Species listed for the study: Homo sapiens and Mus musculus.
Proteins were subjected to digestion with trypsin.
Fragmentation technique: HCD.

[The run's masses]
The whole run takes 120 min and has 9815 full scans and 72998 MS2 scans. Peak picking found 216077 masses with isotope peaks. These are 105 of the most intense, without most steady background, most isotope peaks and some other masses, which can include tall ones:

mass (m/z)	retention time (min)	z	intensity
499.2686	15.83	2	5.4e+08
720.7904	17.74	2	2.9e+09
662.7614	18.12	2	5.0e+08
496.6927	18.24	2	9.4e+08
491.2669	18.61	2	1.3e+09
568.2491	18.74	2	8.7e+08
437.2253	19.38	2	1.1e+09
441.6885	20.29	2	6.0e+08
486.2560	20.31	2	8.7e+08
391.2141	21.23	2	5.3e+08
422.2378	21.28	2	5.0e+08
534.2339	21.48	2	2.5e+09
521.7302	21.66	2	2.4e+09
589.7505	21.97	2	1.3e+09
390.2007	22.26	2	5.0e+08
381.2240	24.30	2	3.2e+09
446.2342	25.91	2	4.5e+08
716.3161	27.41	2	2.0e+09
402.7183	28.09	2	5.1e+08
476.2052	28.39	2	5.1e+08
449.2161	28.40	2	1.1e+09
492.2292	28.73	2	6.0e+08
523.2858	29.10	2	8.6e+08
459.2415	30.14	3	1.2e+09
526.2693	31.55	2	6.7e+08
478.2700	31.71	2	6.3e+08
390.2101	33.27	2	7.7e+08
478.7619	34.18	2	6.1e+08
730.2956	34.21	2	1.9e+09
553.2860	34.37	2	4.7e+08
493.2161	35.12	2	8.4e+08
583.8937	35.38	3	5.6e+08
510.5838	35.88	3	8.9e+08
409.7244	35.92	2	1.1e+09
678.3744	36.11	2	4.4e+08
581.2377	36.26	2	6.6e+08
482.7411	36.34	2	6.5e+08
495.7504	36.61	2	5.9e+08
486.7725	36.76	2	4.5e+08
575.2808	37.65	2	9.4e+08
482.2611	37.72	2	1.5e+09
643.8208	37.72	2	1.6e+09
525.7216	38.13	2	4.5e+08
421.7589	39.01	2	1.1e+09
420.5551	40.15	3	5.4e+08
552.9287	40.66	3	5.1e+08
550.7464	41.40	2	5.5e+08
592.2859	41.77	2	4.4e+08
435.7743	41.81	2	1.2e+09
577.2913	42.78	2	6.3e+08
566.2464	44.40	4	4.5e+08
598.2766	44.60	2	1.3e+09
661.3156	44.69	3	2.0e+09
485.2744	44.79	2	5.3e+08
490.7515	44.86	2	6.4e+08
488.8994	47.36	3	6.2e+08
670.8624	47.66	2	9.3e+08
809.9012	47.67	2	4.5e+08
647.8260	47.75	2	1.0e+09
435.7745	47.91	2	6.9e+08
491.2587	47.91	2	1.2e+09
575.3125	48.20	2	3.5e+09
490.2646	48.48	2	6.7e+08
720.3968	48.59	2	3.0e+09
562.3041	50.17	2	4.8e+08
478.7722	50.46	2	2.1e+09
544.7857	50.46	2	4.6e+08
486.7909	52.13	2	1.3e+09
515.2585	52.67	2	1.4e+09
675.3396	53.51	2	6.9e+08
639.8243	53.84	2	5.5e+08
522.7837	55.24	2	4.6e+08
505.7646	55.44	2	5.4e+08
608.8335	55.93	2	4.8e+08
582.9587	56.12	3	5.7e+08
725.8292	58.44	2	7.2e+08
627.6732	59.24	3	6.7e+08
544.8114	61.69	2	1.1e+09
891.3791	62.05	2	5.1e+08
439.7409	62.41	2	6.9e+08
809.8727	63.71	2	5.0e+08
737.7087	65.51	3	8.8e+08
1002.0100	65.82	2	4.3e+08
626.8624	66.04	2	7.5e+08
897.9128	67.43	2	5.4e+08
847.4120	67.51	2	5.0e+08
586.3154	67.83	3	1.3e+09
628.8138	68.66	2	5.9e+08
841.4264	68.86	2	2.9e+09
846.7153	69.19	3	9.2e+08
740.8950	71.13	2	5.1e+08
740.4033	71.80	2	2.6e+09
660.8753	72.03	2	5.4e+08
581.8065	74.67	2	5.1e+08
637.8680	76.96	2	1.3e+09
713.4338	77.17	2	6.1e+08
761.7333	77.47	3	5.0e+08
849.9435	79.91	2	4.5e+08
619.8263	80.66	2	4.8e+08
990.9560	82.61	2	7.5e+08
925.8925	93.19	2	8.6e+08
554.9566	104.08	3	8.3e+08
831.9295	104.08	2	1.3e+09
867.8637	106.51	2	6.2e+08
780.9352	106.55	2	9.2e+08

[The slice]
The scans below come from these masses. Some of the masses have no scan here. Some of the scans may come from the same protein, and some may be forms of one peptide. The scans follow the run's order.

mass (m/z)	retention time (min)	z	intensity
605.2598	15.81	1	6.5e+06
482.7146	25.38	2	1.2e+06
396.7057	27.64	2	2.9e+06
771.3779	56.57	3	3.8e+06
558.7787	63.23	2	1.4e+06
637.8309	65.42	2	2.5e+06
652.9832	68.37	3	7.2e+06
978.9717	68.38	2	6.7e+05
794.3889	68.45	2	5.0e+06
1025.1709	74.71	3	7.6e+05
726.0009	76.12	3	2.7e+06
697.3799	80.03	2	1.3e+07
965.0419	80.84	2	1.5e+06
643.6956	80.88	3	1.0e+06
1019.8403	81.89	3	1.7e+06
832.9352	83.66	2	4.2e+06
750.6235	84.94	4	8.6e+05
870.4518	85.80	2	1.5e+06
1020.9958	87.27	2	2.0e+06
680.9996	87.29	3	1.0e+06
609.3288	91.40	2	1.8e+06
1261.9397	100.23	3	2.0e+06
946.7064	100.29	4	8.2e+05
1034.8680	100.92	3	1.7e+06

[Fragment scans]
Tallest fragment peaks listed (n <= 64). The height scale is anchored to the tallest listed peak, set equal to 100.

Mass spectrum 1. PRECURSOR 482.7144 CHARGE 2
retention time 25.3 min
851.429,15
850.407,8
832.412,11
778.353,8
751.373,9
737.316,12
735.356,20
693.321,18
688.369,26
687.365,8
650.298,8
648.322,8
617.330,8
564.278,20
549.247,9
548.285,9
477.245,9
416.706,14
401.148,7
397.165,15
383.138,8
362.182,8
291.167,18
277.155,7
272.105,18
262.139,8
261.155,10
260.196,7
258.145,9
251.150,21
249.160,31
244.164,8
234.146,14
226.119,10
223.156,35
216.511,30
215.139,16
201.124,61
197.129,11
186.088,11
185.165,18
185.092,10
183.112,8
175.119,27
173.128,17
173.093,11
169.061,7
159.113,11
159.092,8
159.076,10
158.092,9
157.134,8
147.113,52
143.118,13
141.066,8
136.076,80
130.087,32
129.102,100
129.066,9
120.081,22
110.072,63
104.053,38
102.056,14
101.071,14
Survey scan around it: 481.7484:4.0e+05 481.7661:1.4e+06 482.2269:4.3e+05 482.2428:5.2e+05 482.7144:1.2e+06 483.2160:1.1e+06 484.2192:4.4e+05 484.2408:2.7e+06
Ions assigned:
- 147.11: y_1
- 234.15: y_2
- 291.17: y_3
- 477.25: y_4
- 564.28: y_5
- 693.32: y_6
- 272.11: b_2
- 401.15: b_3
- 129.10: y_1-H2O
- 130.09: y_1-NH3
- 383.14: b_3-H2O
- 102.06: E immonium
- 159.09: W immonium
Rank 1: C(+39.99)KESWGSK
ID confidence: moderate

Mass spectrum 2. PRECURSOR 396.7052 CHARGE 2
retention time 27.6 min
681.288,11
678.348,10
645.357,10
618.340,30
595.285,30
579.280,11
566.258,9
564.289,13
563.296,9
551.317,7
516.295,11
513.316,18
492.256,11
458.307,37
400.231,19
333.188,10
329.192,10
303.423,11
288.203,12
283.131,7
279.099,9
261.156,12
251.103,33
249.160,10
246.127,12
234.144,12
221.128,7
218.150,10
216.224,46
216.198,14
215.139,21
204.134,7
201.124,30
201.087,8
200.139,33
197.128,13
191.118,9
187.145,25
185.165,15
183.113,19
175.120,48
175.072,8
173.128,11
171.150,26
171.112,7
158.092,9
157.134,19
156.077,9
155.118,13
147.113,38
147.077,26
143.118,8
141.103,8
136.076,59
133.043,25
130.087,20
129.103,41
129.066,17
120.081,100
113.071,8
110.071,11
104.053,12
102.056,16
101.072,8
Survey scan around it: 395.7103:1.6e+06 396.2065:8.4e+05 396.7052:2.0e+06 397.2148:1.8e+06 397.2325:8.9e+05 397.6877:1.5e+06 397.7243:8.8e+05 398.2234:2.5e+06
Ions assigned:
- 175.12: y_1
- 288.20: y_2
- 458.31: y_4
- 618.34: y_5
- 175.07: b_2
- 158.09: y_1-NH3
- 147.08: a_2
- 133.04: C(cam) immonium
Rank 1: SSC(+57.02)GLLR
ID confidence: moderate

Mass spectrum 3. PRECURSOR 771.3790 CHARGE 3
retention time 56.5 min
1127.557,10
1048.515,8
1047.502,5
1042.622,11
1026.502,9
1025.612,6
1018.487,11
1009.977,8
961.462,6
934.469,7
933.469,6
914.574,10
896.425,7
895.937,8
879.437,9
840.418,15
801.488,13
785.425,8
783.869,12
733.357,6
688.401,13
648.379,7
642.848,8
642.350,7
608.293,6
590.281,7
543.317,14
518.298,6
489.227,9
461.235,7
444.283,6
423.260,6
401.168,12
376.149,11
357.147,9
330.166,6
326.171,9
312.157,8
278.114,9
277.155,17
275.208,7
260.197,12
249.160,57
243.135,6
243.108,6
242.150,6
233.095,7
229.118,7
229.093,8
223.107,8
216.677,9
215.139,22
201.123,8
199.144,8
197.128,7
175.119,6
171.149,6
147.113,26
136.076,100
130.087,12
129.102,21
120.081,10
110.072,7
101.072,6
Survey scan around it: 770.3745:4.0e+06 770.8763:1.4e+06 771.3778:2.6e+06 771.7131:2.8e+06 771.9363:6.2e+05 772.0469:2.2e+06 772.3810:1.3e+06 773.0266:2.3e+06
Ions assigned:
- 147.11: y_1
- 260.20: y_2
- 423.26: y_3
- 648.38: y_6
- 879.44: y_8
- 1026.50: y_9
- 1127.56: y_10
- 783.87: y_14++
- 840.42: y_15++
- 961.46: y_17++
- 1018.49: y_18++
- 277.16: b_2
- 1048.52: b_9
- 129.10: y_1-H2O
- 130.09: y_1-NH3
- 895.94: y_16-NH3++
- 1009.98: y_18-NH3++
- 249.16: a_2
- 201.12: IS internal
- 229.09: NN internal
- 242.15: QI internal
- 243.11: NQ internal
- 278.11: YN internal
- 101.07: Q immonium
- 110.07: H immonium
- 120.08: F immonium
- 136.08: Y immonium
Rank 1: LYNNQISNTHTFC(+57.02)AGPAYLK
ID confidence: very strong

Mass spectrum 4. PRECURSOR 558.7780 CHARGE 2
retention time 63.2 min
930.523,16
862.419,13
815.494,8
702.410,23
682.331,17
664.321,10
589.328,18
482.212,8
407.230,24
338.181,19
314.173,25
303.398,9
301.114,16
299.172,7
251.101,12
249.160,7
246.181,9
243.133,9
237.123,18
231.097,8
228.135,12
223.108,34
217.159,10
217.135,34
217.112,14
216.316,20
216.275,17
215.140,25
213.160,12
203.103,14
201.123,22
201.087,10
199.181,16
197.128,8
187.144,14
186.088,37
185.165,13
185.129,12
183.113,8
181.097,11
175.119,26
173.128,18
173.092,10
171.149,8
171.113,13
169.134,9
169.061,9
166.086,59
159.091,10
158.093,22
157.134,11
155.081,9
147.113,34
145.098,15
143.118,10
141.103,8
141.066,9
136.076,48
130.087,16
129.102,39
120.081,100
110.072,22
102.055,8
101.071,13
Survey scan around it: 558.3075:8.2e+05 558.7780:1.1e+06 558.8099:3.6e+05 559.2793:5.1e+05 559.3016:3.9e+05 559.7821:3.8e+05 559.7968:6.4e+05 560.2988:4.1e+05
Ions assigned:
- 166.09: y_1
- 237.12: y_2
- 201.12: b_2
- 338.18: b_3
- 682.33: b_6
- 183.11: b_2-H2O
- 664.32: b_6-H2O
- 862.42: b_8-H2O
- 173.13: a_2
- 482.21: HWGT internal
- 110.07: H immonium
- 120.08: F immonium
- 159.09: W immonium
Rank 1: TVHWGTPTAF
ID confidence: very strong

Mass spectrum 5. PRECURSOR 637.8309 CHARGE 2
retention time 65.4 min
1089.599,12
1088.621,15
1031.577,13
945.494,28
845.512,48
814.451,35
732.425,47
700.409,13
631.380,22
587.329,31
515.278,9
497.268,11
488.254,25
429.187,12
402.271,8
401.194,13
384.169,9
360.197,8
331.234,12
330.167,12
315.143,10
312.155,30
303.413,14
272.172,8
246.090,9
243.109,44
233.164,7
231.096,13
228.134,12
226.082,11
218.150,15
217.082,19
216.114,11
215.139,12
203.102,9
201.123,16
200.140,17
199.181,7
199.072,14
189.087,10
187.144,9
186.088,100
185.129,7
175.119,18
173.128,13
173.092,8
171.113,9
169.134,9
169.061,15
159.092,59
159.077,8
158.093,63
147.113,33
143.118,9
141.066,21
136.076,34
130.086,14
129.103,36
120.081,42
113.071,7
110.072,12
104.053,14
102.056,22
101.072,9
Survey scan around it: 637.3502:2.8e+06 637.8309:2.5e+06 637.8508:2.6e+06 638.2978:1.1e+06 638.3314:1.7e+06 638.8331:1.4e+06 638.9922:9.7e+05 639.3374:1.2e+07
Ions assigned:
- 175.12: y_1
- 360.20: y_3
- 488.25: y_4
- 587.33: y_5
- 700.41: y_6
- 814.45: y_7
- 945.49: y_8
- 217.08: b_2
- 330.17: b_3
- 158.09: y_1-NH3
- 199.07: b_2-H2O
- 312.16: b_3-H2O
- 189.09: a_2
- 101.07: Q immonium
- 104.05: M immonium
Rank 1: DTLMNLVQANR
ID confidence: very strong

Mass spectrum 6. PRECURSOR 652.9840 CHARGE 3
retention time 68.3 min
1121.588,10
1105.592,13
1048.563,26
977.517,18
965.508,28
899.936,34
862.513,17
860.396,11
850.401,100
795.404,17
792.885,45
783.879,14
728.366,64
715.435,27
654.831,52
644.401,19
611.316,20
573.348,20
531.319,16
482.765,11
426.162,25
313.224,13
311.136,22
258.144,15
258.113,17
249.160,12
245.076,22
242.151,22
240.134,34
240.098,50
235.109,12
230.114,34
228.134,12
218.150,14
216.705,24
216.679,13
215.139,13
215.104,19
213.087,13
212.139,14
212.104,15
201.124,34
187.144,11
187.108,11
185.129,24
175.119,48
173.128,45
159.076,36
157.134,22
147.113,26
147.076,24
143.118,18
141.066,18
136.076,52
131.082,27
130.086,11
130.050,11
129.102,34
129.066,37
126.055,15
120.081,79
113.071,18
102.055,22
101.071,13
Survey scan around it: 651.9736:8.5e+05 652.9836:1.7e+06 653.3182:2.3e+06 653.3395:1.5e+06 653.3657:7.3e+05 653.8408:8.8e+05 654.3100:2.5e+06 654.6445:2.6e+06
Ions assigned:
- 175.12: y_1
- 573.35: y_4
- 482.77: y_7++
- 611.32: y_10++
- 654.83: y_11++
- 728.37: y_12++
- 792.89: y_13++
- 850.40: y_14++
- 899.94: y_15++
- 159.08: b_2
- 258.14: b_3
- 783.88: y_13-H2O++
- 141.07: b_2-H2O
- 240.13: b_3-H2O
- 131.08: a_2
- 101.07: GA-CO internal
- 129.07: GA internal
- 173.13: TV-CO internal
- 187.11: VD-CO internal
- 201.12: TV internal
- 215.10: VD internal
- 235.11: FS internal
- 245.08: DE internal
- 102.06: E immonium
- 120.08: F immonium
- 136.08: Y immonium
Rank 1: GTVDEFSGAEYIDELRR
ID confidence: very strong

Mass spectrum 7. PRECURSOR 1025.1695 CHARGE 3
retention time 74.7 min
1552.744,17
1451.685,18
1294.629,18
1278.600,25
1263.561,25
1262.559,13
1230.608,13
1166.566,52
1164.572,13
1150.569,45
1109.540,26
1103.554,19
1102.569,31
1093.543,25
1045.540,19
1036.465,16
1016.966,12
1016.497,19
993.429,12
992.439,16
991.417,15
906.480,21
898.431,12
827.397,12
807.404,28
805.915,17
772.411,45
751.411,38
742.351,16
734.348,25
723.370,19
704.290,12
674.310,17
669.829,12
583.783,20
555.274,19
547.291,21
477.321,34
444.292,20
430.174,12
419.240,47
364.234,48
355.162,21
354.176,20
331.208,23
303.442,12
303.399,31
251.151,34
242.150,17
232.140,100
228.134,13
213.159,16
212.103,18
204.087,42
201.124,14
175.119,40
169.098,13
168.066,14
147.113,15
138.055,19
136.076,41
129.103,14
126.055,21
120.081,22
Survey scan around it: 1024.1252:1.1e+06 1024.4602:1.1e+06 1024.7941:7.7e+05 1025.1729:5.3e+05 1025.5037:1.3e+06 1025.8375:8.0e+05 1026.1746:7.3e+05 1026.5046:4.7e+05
Ions assigned:
- 175.12: y_1
- 232.14: y_2
- 331.21: y_3
- 444.29: y_4
- 751.41: y_7
- 898.43: y_8
- 1109.54: y_10
- 555.27: y_10++
- 1166.57: y_11
- 583.78: y_11++
- 1294.63: y_12
- 251.15: b_2
- 364.23: b_3
- 477.32: b_4
- 906.48: b_8
- 669.83: b_12++
- 734.35: b_13++
- 1045.54: y_10-CH4SO
- 1102.57: y_11-CH4SO
- 242.15: VAA internal
- 354.18: AQGP internal
- 430.17: PSMN internal
- 136.08: Y immonium
Rank 1: IHILPSMNPDGYEVAAAQGPNM(+15.99)SGYLVGR
ID confidence: very strong

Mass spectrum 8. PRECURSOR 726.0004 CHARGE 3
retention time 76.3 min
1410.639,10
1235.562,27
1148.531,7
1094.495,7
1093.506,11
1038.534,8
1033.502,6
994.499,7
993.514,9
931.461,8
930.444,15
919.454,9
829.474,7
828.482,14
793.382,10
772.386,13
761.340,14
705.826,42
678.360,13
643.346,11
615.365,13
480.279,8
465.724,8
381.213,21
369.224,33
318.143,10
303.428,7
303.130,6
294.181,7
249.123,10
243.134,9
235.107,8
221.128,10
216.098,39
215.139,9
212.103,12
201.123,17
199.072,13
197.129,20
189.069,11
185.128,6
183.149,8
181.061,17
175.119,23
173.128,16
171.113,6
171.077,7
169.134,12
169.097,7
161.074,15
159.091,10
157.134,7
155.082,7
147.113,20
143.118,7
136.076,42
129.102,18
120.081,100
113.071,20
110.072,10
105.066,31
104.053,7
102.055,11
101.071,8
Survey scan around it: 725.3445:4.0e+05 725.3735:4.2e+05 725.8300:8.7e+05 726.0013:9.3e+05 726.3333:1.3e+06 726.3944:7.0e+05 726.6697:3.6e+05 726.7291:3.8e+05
Ions assigned:
- 175.12: y_1
- 678.36: y_6
- 793.38: y_7
- 930.44: y_8
- 465.72: y_8++
- 1093.51: y_9
- 1410.64: y_12
- 705.83: y_12++
- 189.07: b_2
- 761.34: y_13-H2O++
- 161.07: a_2
- 318.14: PGY internal
- 102.06: E immonium
- 104.05: M immonium
- 110.07: H immonium
- 120.08: F immonium
- 136.08: Y immonium
Rank 1: GMFTSIEPGYYHDGEFGIR
ID confidence: strong
Another precursor seems to contribute: SQSDNFEYVSFK, charge 2, m/z 725.83; its peaks: y_1 147.11, b_2 216.10, y_2 294.18, b_3 303.13, y_3 381.21, y_4 480.28, y_5 643.35, y_6 772.39, y_7 919.45, y_8 1033.50, y_9 1148.53, y_10 1235.56

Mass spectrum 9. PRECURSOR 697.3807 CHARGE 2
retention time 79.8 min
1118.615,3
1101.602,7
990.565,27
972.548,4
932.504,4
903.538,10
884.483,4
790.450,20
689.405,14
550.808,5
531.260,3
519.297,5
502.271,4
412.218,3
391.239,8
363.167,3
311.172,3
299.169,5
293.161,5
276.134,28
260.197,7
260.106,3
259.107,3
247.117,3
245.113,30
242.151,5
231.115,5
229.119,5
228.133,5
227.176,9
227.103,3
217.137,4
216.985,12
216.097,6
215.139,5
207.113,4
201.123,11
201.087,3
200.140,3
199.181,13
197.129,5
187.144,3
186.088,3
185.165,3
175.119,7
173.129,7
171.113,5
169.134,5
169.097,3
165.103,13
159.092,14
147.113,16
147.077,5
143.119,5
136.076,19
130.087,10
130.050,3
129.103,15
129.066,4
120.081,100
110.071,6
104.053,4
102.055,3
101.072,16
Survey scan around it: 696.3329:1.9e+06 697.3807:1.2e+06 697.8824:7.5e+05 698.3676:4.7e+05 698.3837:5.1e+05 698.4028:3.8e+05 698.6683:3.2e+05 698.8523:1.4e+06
Ions assigned:
- 147.11: y_1
- 260.20: y_2
- 391.24: y_3
- 519.30: y_4
- 689.41: y_6
- 790.45: y_7
- 903.54: y_8
- 990.57: y_9
- 1118.62: y_10
- 129.07: b_2
- 276.13: b_3
- 129.10: y_1-H2O
- 130.09: y_1-NH3
- 502.27: y_4-NH3
- 972.55: y_9-H2O
- 1101.60: y_10-NH3
- 550.81: y_10-H2O++
- 101.07: a_2
- 143.12: GL-CO internal
- 171.11: GL internal
- 173.13: SL-CO internal
- 187.14: LT-CO internal
- 197.13: LT-H2O internal
- 201.12: SL internal
- 215.14: LT internal
- 216.10: QS internal
- 242.15: LQ internal
- 260.11: QM internal
- 299.17: GLQ internal
- 363.17: FQS internal
- 104.05: M immonium
- 120.08: F immonium
Rank 1: GAFQSLTGLQMLK
ID confidence: very strong

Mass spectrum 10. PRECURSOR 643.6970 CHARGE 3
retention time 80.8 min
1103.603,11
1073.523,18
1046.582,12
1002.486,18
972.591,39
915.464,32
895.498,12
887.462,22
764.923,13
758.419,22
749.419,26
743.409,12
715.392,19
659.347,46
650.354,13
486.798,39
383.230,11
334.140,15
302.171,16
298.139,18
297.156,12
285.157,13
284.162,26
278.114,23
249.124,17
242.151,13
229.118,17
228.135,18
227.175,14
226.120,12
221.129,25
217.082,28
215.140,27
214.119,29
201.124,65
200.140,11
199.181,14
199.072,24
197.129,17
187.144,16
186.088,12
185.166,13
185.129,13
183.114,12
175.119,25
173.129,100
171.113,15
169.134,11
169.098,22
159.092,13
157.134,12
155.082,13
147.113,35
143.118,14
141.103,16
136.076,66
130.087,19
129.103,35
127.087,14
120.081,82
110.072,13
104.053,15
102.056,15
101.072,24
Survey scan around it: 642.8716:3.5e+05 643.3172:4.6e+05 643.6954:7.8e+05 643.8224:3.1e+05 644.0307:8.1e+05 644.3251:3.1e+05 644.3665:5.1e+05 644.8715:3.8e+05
Ions assigned:
- 147.11: y_1
- 650.35: y_5
- 749.42: y_6
- 1046.58: y_9
- 1103.60: y_10
- 764.92: y_15++
- 201.12: b_2
- 302.17: b_3
- 129.10: y_1-H2O
- 130.09: y_1-NH3
- 183.11: b_2-H2O
- 284.16: b_3-H2O
- 383.23: b_4-H2O
- 173.13: a_2
- 226.12: GPA internal
- 101.07: Q immonium
- 120.08: F immonium
Rank 1: TVTVTVGPAGPTVVDFQLK
ID confidence: strong

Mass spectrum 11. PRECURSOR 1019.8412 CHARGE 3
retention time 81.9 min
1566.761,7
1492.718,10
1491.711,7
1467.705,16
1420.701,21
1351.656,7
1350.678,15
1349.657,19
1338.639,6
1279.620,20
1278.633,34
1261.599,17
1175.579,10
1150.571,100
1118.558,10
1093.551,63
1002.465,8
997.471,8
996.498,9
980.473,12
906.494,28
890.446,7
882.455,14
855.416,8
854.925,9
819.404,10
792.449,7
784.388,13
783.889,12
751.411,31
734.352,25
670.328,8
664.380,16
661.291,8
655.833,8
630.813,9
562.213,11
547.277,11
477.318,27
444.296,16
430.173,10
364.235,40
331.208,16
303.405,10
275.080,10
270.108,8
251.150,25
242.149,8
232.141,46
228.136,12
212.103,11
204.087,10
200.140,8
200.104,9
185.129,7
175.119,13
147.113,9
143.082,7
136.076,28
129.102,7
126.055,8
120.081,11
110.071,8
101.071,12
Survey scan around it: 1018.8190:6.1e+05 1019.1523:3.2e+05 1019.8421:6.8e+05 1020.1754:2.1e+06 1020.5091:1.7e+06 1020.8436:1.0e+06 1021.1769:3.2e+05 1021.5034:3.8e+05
Compared with scan 7, the neutral mass is about 15.98 Da lighter. Recurring here: scan 7's b_4, b_8, b_13++, y_1, y_2, y_3, y_4 and y_7. Moved by the same mass, divided by the ion's charge: that scan's y_8 to 882.46, y_10 to 1093.55, y_10++ to 547.28, y_11 to 1150.57, y_12 to 1278.63.
Ions assigned:
- 175.12: y_1
- 232.14: y_2
- 331.21: y_3
- 444.30: y_4
- 664.38: y_6
- 751.41: y_7
- 882.46: y_8
- 996.50: y_9
- 1093.55: y_10
- 547.28: y_10++
- 1150.57: y_11
- 1278.63: y_12
- 1349.66: y_13
- 1420.70: y_14
- 1491.71: y_15
- 251.15: b_2
- 364.24: b_3
- 477.32: b_4
- 792.45: b_7
- 906.49: b_8
- 1118.56: b_10
- 1175.58: b_11
- 1338.64: b_12
- 1467.71: b_13
- 734.35: b_13++
- 1566.76: b_14
- 783.89: b_14++
- 819.40: b_15++
- 854.93: b_16++
- 890.45: b_17++
- 1261.60: y_12-NH3
- 630.81: y_12-H2O++
- 143.08: AA internal
- 200.10: AQ internal
- 212.10: NP internal
- 242.15: VAA internal
- 270.11: PDG internal
- 430.17: PSMN internal
- 562.21: PDGYE internal
- 101.07: Q immonium
- 110.07: H immonium
- 136.08: Y immonium
- 784.39: b_14++ 13C
- 1492.72: y_15 13C
Rank 1: IHILPSMNPDGYEVAAAQGPNMSGYLVGR
ID confidence: very strong

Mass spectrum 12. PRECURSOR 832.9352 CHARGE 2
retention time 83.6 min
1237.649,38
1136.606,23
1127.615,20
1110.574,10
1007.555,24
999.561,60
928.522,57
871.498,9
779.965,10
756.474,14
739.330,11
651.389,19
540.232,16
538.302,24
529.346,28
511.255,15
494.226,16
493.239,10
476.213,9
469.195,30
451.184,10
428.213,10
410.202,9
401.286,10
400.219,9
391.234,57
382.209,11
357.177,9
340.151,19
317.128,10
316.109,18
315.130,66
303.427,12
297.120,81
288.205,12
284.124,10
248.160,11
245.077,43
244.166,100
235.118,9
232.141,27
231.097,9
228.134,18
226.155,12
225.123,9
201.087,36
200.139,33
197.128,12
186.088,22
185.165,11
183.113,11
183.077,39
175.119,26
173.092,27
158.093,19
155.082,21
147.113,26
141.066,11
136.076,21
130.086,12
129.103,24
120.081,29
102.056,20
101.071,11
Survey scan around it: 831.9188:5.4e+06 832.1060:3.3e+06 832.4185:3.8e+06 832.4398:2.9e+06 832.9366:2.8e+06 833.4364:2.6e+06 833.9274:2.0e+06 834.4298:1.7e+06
Ions assigned:
- 147.11: y_1
- 244.17: y_2
- 391.23: y_3
- 538.30: y_4
- 651.39: y_5
- 1007.56: y_8
- 1136.61: y_9
- 1237.65: y_10
- 201.09: b_2
- 315.13: b_3
- 428.21: b_4
- 129.10: y_1-H2O
- 130.09: y_1-NH3
- 226.16: y_2-H2O
- 183.08: b_2-H2O
- 297.12: b_3-H2O
- 410.20: b_4-H2O
- 511.26: b_5-H2O
- 102.06: a_1
- 173.09: a_2
- 400.22: a_4
- 158.09: AN-CO internal
- 186.09: AN internal
- 200.14: NL-CO internal
- 228.13: NL internal
- 231.10: TE internal
- 245.08: ED internal
- 357.18: DQI internal
- 101.07: Q immonium
- 120.08: F immonium
Rank 1: EANLTEDQILFFPK
ID confidence: very strong

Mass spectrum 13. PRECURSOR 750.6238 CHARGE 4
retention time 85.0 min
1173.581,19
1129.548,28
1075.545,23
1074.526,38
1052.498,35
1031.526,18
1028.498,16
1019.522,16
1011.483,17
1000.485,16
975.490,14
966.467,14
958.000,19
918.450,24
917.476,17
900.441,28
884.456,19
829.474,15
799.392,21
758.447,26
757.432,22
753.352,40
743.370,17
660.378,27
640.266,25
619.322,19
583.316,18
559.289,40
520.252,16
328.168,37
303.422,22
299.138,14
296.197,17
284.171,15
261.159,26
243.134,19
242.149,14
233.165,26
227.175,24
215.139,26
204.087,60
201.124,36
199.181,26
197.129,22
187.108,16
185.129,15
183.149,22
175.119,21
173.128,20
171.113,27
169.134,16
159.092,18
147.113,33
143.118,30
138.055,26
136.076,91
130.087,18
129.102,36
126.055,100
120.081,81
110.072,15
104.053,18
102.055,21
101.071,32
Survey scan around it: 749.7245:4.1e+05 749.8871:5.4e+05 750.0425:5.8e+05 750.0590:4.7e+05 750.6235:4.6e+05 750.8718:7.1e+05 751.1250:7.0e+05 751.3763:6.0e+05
Ions assigned: none made
Rank 1: not identified

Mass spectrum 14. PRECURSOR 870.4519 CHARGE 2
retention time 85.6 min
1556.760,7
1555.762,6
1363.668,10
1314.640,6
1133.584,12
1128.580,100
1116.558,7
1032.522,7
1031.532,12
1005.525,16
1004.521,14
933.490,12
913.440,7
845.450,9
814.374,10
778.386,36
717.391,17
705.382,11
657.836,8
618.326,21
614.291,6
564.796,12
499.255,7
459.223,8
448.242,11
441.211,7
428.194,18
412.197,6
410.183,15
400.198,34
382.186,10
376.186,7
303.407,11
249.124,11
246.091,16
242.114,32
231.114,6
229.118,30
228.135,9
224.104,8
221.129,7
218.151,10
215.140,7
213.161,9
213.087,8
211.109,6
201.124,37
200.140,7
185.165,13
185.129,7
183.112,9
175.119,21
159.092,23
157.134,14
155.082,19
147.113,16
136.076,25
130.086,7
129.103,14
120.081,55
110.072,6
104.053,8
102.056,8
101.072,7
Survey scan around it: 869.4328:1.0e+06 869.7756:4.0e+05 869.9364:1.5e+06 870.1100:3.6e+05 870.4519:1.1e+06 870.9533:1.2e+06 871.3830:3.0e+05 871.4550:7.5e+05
Ions assigned:
- 175.12: y_1
- 618.33: y_5
- 717.39: y_6
- 845.45: y_7
- 1031.53: y_8
- 1128.58: y_9
- 564.80: y_9++
- 657.84: y_10++
- 1555.76: y_13
- 778.39: y_13++
- 185.13: b_2
- 400.20: y_3-H2O
- 157.13: a_2
- 224.10: PGS-H2O internal
- 242.11: PGS internal
- 412.20: PWQ internal
- 428.19: PGSW internal
- 101.07: Q immonium
- 159.09: W immonium
- 1556.76: y_13 13C
Rank 1: AIPGSWPWQVSLQDR
ID confidence: very strong

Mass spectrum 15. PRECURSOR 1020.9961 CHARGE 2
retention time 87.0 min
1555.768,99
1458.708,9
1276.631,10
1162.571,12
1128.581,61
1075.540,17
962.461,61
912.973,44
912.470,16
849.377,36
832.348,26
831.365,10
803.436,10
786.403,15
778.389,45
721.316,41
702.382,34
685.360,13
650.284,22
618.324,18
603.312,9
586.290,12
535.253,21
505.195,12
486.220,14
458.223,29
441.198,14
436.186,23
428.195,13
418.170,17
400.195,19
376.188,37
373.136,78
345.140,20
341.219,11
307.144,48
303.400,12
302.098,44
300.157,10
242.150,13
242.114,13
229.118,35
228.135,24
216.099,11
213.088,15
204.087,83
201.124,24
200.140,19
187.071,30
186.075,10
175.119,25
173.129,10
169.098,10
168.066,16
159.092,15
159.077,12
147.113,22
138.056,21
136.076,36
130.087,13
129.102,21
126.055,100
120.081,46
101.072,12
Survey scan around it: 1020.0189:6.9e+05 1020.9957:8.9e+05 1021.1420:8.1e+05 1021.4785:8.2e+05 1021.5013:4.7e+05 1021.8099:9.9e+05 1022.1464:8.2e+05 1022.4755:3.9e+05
Relative to scan 14, the neutral mass is about 301.09 Da heavier. Shared peaks include scan 14's y_1, y_5, y_9, y_13 and y_13++. Moved by the same mass: that scan's b_2 to 486.22 (b_5 here).
Ions assigned:
- 175.12: y_1
- 618.32: y_5
- 1128.58: y_9
- 1458.71: y_12
- 1555.77: y_13
- 778.39: y_13++
- 187.07: b_2
- 302.10: b_3
- 373.14: b_4
- 486.22: b_5
- 400.20: y_3-H2O
- 159.08: a_2
- 345.14: a_4
- 458.22: a_5
- 242.11: PGS internal
- 300.16: DAI internal
- 428.20: PGSW internal
- 101.07: Q immonium
- 159.09: W immonium
Rank 1: GEDAIPGSWPWQVSLQDR
ID confidence: strong

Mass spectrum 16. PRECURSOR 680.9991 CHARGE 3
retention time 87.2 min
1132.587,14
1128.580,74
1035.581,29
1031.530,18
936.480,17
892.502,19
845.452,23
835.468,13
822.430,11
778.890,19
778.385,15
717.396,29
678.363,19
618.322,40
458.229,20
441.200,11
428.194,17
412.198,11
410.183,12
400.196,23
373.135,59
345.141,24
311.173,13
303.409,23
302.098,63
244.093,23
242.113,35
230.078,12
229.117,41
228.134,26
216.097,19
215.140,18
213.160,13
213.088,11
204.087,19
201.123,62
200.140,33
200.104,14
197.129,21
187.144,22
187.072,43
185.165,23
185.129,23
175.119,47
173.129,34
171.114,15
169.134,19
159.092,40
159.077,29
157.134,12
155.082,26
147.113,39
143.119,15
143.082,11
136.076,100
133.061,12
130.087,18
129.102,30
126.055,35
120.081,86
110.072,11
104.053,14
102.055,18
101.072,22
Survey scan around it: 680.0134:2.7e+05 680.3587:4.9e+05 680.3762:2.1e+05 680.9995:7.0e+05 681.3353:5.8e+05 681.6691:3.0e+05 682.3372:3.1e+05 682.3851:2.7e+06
Same neutral mass as scan 15, in a different charge state and at about the same time. Recurring here: that scan's b_2, b_3, b_4, y_1, y_5, y_9 and y_13++.
Ions assigned:
- 175.12: y_1
- 618.32: y_5
- 717.40: y_6
- 845.45: y_7
- 1031.53: y_8
- 1128.58: y_9
- 778.39: y_13++
- 187.07: b_2
- 302.10: b_3
- 373.14: b_4
- 400.20: y_3-H2O
- 159.08: a_2
- 345.14: a_4
- 242.11: PGS internal
- 412.20: PWQ internal
- 428.19: PGSW internal
- 101.07: Q immonium
- 102.06: E immonium
- 159.09: W immonium
- 778.89: y_13++ 13C
Rank 1: GEDAIPGSWPWQVSLQDR
ID confidence: very strong

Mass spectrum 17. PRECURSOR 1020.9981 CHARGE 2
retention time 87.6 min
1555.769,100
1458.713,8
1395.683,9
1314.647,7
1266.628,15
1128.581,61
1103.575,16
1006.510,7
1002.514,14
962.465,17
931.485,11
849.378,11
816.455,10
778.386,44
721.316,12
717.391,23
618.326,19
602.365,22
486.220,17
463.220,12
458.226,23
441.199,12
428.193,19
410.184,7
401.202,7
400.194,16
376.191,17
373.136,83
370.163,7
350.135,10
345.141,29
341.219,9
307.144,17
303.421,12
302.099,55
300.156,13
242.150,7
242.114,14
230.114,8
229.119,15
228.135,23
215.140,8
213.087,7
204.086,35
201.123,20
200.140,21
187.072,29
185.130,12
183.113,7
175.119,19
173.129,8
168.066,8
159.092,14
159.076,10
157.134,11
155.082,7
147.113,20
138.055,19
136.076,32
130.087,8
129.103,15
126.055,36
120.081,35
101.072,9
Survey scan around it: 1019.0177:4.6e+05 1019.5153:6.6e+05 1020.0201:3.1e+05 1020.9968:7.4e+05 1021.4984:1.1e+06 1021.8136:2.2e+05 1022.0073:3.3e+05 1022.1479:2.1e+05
Same precursor as scan 15. Recurring here: that scan's b_4, b_5, y_1, y_5, y_9, y_12, y_13 and y_13++.
Ions assigned:
- 175.12: y_1
- 618.33: y_5
- 717.39: y_6
- 1128.58: y_9
- 1458.71: y_12
- 1555.77: y_13
- 778.39: y_13++
- 187.07: b_2
- 302.10: b_3
- 373.14: b_4
- 486.22: b_5
- 400.19: y_3-H2O
- 159.08: a_2
- 345.14: a_4
- 458.23: a_5
- 155.08: PG internal
- 157.13: AI-CO internal
- 173.13: SL-CO internal
- 183.11: SL-H2O internal
- 185.13: AI internal
- 200.14: QV-CO internal
- 201.12: SL internal
- 228.14: QV internal
- 242.11: PGS internal
- 242.15: LQ internal
- 300.16: DAI internal
- 428.19: PGSW internal
- 101.07: Q immonium
- 159.09: W immonium
Rank 1: GEDAIPGSWPWQVSLQDR
ID confidence: very strong

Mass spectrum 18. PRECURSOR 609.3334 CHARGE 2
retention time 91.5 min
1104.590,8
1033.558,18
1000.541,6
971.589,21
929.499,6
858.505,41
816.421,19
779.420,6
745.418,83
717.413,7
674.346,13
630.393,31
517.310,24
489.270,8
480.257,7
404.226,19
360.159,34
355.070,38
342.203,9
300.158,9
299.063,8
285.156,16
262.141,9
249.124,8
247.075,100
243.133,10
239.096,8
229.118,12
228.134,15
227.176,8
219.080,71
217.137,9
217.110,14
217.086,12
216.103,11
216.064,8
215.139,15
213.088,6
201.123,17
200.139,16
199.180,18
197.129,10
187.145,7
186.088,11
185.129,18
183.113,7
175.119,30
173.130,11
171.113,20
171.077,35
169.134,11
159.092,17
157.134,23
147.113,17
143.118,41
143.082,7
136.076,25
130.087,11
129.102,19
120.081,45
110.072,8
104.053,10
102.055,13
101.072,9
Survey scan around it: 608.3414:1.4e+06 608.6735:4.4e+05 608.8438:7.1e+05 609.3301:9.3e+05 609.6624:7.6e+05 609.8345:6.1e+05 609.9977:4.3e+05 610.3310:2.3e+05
Ions assigned:
- 175.12: y_1
- 404.23: y_3
- 517.31: y_4
- 630.39: y_5
- 745.42: y_6
- 858.51: y_7
- 971.59: y_8
- 247.08: b_2
- 360.16: b_3
- 219.08: a_2
- 342.20: LID internal
- 101.07: Q immonium
- 104.05: M immonium
Rank 1: DMLIDILTQR
ID confidence: very strong

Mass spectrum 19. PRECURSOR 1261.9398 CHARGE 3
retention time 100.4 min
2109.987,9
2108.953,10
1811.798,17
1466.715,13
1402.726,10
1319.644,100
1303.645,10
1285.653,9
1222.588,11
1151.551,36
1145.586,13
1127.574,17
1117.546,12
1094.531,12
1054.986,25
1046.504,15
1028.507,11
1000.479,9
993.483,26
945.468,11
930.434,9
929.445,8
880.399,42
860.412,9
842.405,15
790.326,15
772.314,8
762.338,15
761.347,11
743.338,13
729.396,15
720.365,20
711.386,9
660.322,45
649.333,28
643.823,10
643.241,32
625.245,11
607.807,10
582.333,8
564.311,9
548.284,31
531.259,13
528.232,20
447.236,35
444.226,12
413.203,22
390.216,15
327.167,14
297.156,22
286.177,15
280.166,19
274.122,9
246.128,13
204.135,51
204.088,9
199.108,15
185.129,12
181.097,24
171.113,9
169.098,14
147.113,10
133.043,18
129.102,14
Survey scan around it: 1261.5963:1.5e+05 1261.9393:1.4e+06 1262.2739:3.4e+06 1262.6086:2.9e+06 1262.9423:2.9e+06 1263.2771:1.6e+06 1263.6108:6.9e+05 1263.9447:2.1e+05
Ions assigned:
- 147.11: y_1
- 204.14: y_2
- 390.22: y_3
- 447.24: y_4
- 548.28: y_5
- 649.33: y_6
- 720.37: y_7
- 880.40: y_8
- 993.48: y_9
- 1094.53: y_10
- 1151.55: y_11
- 1222.59: y_12
- 1319.64: y_13
- 660.32: y_13++
- 1466.72: y_14
- 1811.80: y_17
- 2108.95: y_20
- 1054.99: y_20++
- 185.13: b_2
- 286.18: b_3
- 582.33: b_6
- 729.40: b_7
- 945.47: b_9
- 1046.50: b_10
- 1145.59: b_11
- 1303.65: b_13
- 1402.73: b_14
- 129.10: y_1-H2O
- 531.26: y_5-NH3
- 564.31: b_6-H2O
- 711.39: b_7-H2O
- 1028.51: b_10-H2O
- 1127.57: b_11-H2O
- 1285.65: b_13-H2O
- 169.10: PA internal
- 171.11: AV internal
- 181.10: TP-H2O internal
- 199.11: TP internal
- 246.13: C(+57.02)L-CO internal
- 274.12: C(+57.02)L internal
- 297.16: PAQ internal
- 327.17: PAGT internal
- 413.20: PTVD internal
- 444.23: PAQF internal
- 528.23: PTVDD internal
- 133.04: C(cam) immonium
Rank 1: LATPAQFSETVSAVC(+57.02)LPTVDDDFPAGTLC(+57.02)ATTGWGK
ID confidence: very strong

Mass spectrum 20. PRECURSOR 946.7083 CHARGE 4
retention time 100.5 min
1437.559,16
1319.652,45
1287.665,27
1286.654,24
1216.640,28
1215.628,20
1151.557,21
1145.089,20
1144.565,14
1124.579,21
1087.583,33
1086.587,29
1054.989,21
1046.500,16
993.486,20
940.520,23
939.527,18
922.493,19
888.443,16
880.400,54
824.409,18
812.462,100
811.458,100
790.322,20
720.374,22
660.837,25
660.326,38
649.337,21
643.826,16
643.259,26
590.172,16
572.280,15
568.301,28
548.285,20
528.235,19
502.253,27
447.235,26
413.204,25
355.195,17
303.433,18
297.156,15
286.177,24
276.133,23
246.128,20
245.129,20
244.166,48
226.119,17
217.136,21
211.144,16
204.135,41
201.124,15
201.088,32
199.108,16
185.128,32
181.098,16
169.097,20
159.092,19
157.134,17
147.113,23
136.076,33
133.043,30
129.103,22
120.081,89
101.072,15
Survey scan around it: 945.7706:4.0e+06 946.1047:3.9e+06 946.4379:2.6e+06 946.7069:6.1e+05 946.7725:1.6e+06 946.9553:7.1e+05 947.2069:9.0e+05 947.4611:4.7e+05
The same neutral mass as scan 19, in a different charge state and at about the same time. The peaks in common include that scan's y_6, y_7, y_8, y_9, y_11, y_13, y_13++ and y_20++.
Ions assigned:
- 147.11: y_1
- 204.14: y_2
- 447.24: y_4
- 548.29: y_5
- 649.34: y_6
- 720.37: y_7
- 880.40: y_8
- 993.49: y_9
- 1151.56: y_11
- 1319.65: y_13
- 660.33: y_13++
- 1054.99: y_20++
- 185.13: b_2
- 286.18: b_3
- 129.10: y_1-H2O
- 157.13: a_2
- 226.12: PAG internal
- 297.16: PAQ internal
- 413.20: PTVD internal
- 528.24: PTVDD internal
- 643.26: PTVDDD internal
- 101.07: Q immonium
- 120.08: F immonium
- 133.04: C(cam) immonium
- 159.09: W immonium
Rank 1: LATPAQFSETVSAVC(+57.02)LPTVDDDFPAGTLC(+57.02)ATTGWGK
ID confidence: strong

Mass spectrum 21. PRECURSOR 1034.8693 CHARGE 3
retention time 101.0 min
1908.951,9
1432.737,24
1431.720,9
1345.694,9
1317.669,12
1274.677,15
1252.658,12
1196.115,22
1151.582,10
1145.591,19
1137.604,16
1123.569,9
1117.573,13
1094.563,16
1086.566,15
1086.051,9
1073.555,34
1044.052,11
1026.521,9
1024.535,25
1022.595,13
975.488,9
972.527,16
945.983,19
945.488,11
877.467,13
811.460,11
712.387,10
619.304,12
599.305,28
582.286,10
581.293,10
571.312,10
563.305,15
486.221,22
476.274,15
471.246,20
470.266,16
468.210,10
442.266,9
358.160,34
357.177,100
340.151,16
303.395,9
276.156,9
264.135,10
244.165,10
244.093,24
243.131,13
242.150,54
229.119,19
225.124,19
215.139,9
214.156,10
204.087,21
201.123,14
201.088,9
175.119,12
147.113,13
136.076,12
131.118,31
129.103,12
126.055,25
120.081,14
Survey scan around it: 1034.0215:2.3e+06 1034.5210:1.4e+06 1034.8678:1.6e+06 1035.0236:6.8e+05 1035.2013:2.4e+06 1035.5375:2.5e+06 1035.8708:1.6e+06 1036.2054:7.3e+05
Ions assigned:
- 147.11: y_1
- 276.16: y_2
- 476.27: y_4
- 563.31: y_5
- 877.47: y_8
- 1024.54: y_9
- 1137.60: y_10
- 1274.68: y_11
- 1345.69: y_12
- 1432.74: y_13
- 975.49: y_16++
- 1073.56: y_18++
- 1145.59: y_20++
- 1196.12: y_21++
- 1252.66: y_22++
- 242.15: b_2
- 357.18: b_3
- 470.27: b_4
- 599.31: b_5
- 712.39: b_6
- 129.10: y_1-H2O
- 225.12: b_2-NH3
- 340.15: b_3-NH3
- 581.29: b_5-H2O
- 582.29: b_5-NH3
- 214.16: a_2
- 442.27: a_4
- 571.31: a_5
- 201.12: LS internal
- 215.14: IT internal
- 229.12: DL internal
- 244.09: QD internal
- 358.16: DLE internal
- 471.25: DLEI internal
- 486.22: QDLE internal
- 120.08: F immonium
Rank 1: LQDLEITGSPVSN(+203.08)LSAHIFSNLSSLEK
ID confidence: moderate
Lower-ranked matches: LQDLEITGSPVS(+203.08)NLSAHIFSNLSSLEK (very weak)
Too few site-determining ions to place the modification firmly.

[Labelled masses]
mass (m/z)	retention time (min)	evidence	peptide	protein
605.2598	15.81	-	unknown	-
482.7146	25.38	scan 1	C(+39.99)KESWGSK (uncertain)	Ctrb1, if the peptide is right
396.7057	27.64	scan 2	SSC(+57.02)GLLR (uncertain)	Cpn2, if the peptide is right
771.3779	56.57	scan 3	LYNNQISNTHTFC(+57.02)AGPAYLK	Cpn2
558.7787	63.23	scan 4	TVHWGTPTAF	Xpnpep2
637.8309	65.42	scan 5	DTLMNLVQANR	Anxa10
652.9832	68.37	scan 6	GTVDEFSGAEYIDELRR	Xpnpep2
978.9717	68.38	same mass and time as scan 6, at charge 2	GTVDEFSGAEYIDELRR	Xpnpep2
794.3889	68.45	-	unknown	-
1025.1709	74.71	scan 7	IHILPSMNPDGYEVAAAQGPNM(+15.99)SGYLVGR	Cpn1
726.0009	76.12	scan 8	GMFTSIEPGYYHDGEFGIR	Xpnpep2
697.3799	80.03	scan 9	GAFQSLTGLQMLK	Cpn2
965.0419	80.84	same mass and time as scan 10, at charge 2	TVTVTVGPAGPTVVDFQLK	Cpn1
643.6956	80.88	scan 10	TVTVTVGPAGPTVVDFQLK	Cpn1
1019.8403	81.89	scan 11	IHILPSMNPDGYEVAAAQGPNMSGYLVGR	Cpn1
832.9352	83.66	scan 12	EANLTEDQILFFPK	C8g
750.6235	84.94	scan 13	unknown	-
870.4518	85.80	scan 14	AIPGSWPWQVSLQDR	Ctrb1
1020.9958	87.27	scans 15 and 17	GEDAIPGSWPWQVSLQDR	Ctrb1
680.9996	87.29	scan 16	GEDAIPGSWPWQVSLQDR	Ctrb1
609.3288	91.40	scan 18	DMLIDILTQR	Anxa10
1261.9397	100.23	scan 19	LATPAQFSETVSAVC(+57.02)LPTVDDDFPAGTLC(+57.02)ATTGWGK	Ctrb1
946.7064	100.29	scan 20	LATPAQFSETVSAVC(+57.02)LPTVDDDFPAGTLC(+57.02)ATTGWGK	Ctrb1
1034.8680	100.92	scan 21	LQDLEITGSPVSN(+203.08)LSAHIFSNLSSLEK (site uncertain)	Cpn2

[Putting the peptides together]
- Scans 3, 9 and 21: 3 peptides of Carboxypeptidase N subunit 2 (Cpn2, Q9DBB9, Mus musculus). These scans cover residues 99-125, 187-199 and 412-431 of its 547 residues. Scan 2 may belong here too.
- Scans 4, 6 and 8: 3 peptides of Xaa-Pro aminopeptidase 2 (Xpnpep2, B1AVD1, Mus musculus). These scans cover residues 390-406, 465-474 and 549-567 of its 674 residues.
- Scans 5 and 18: 2 peptides of Annexin A10 (Anxa10, Q9QZ10, Mus musculus). These scans cover residues 38-47 and 153-163 of its 324 residues.
- Scans 7, 10 and 11: 2 peptides of Carboxypeptidase N catalytic chain (Cpn1, Q9JJN5, Mus musculus). These scans cover residues 123-151 and 398-416 of its 457 residues.
- Scans 14, 15, 16, 17, 19 and 20: 3 peptides of Chymotrypsinogen B (Ctrb1, Q9CR35, Mus musculus). These scans cover residues 37-54 and 126-161 of its 263 residues. Scan 1 may belong here too.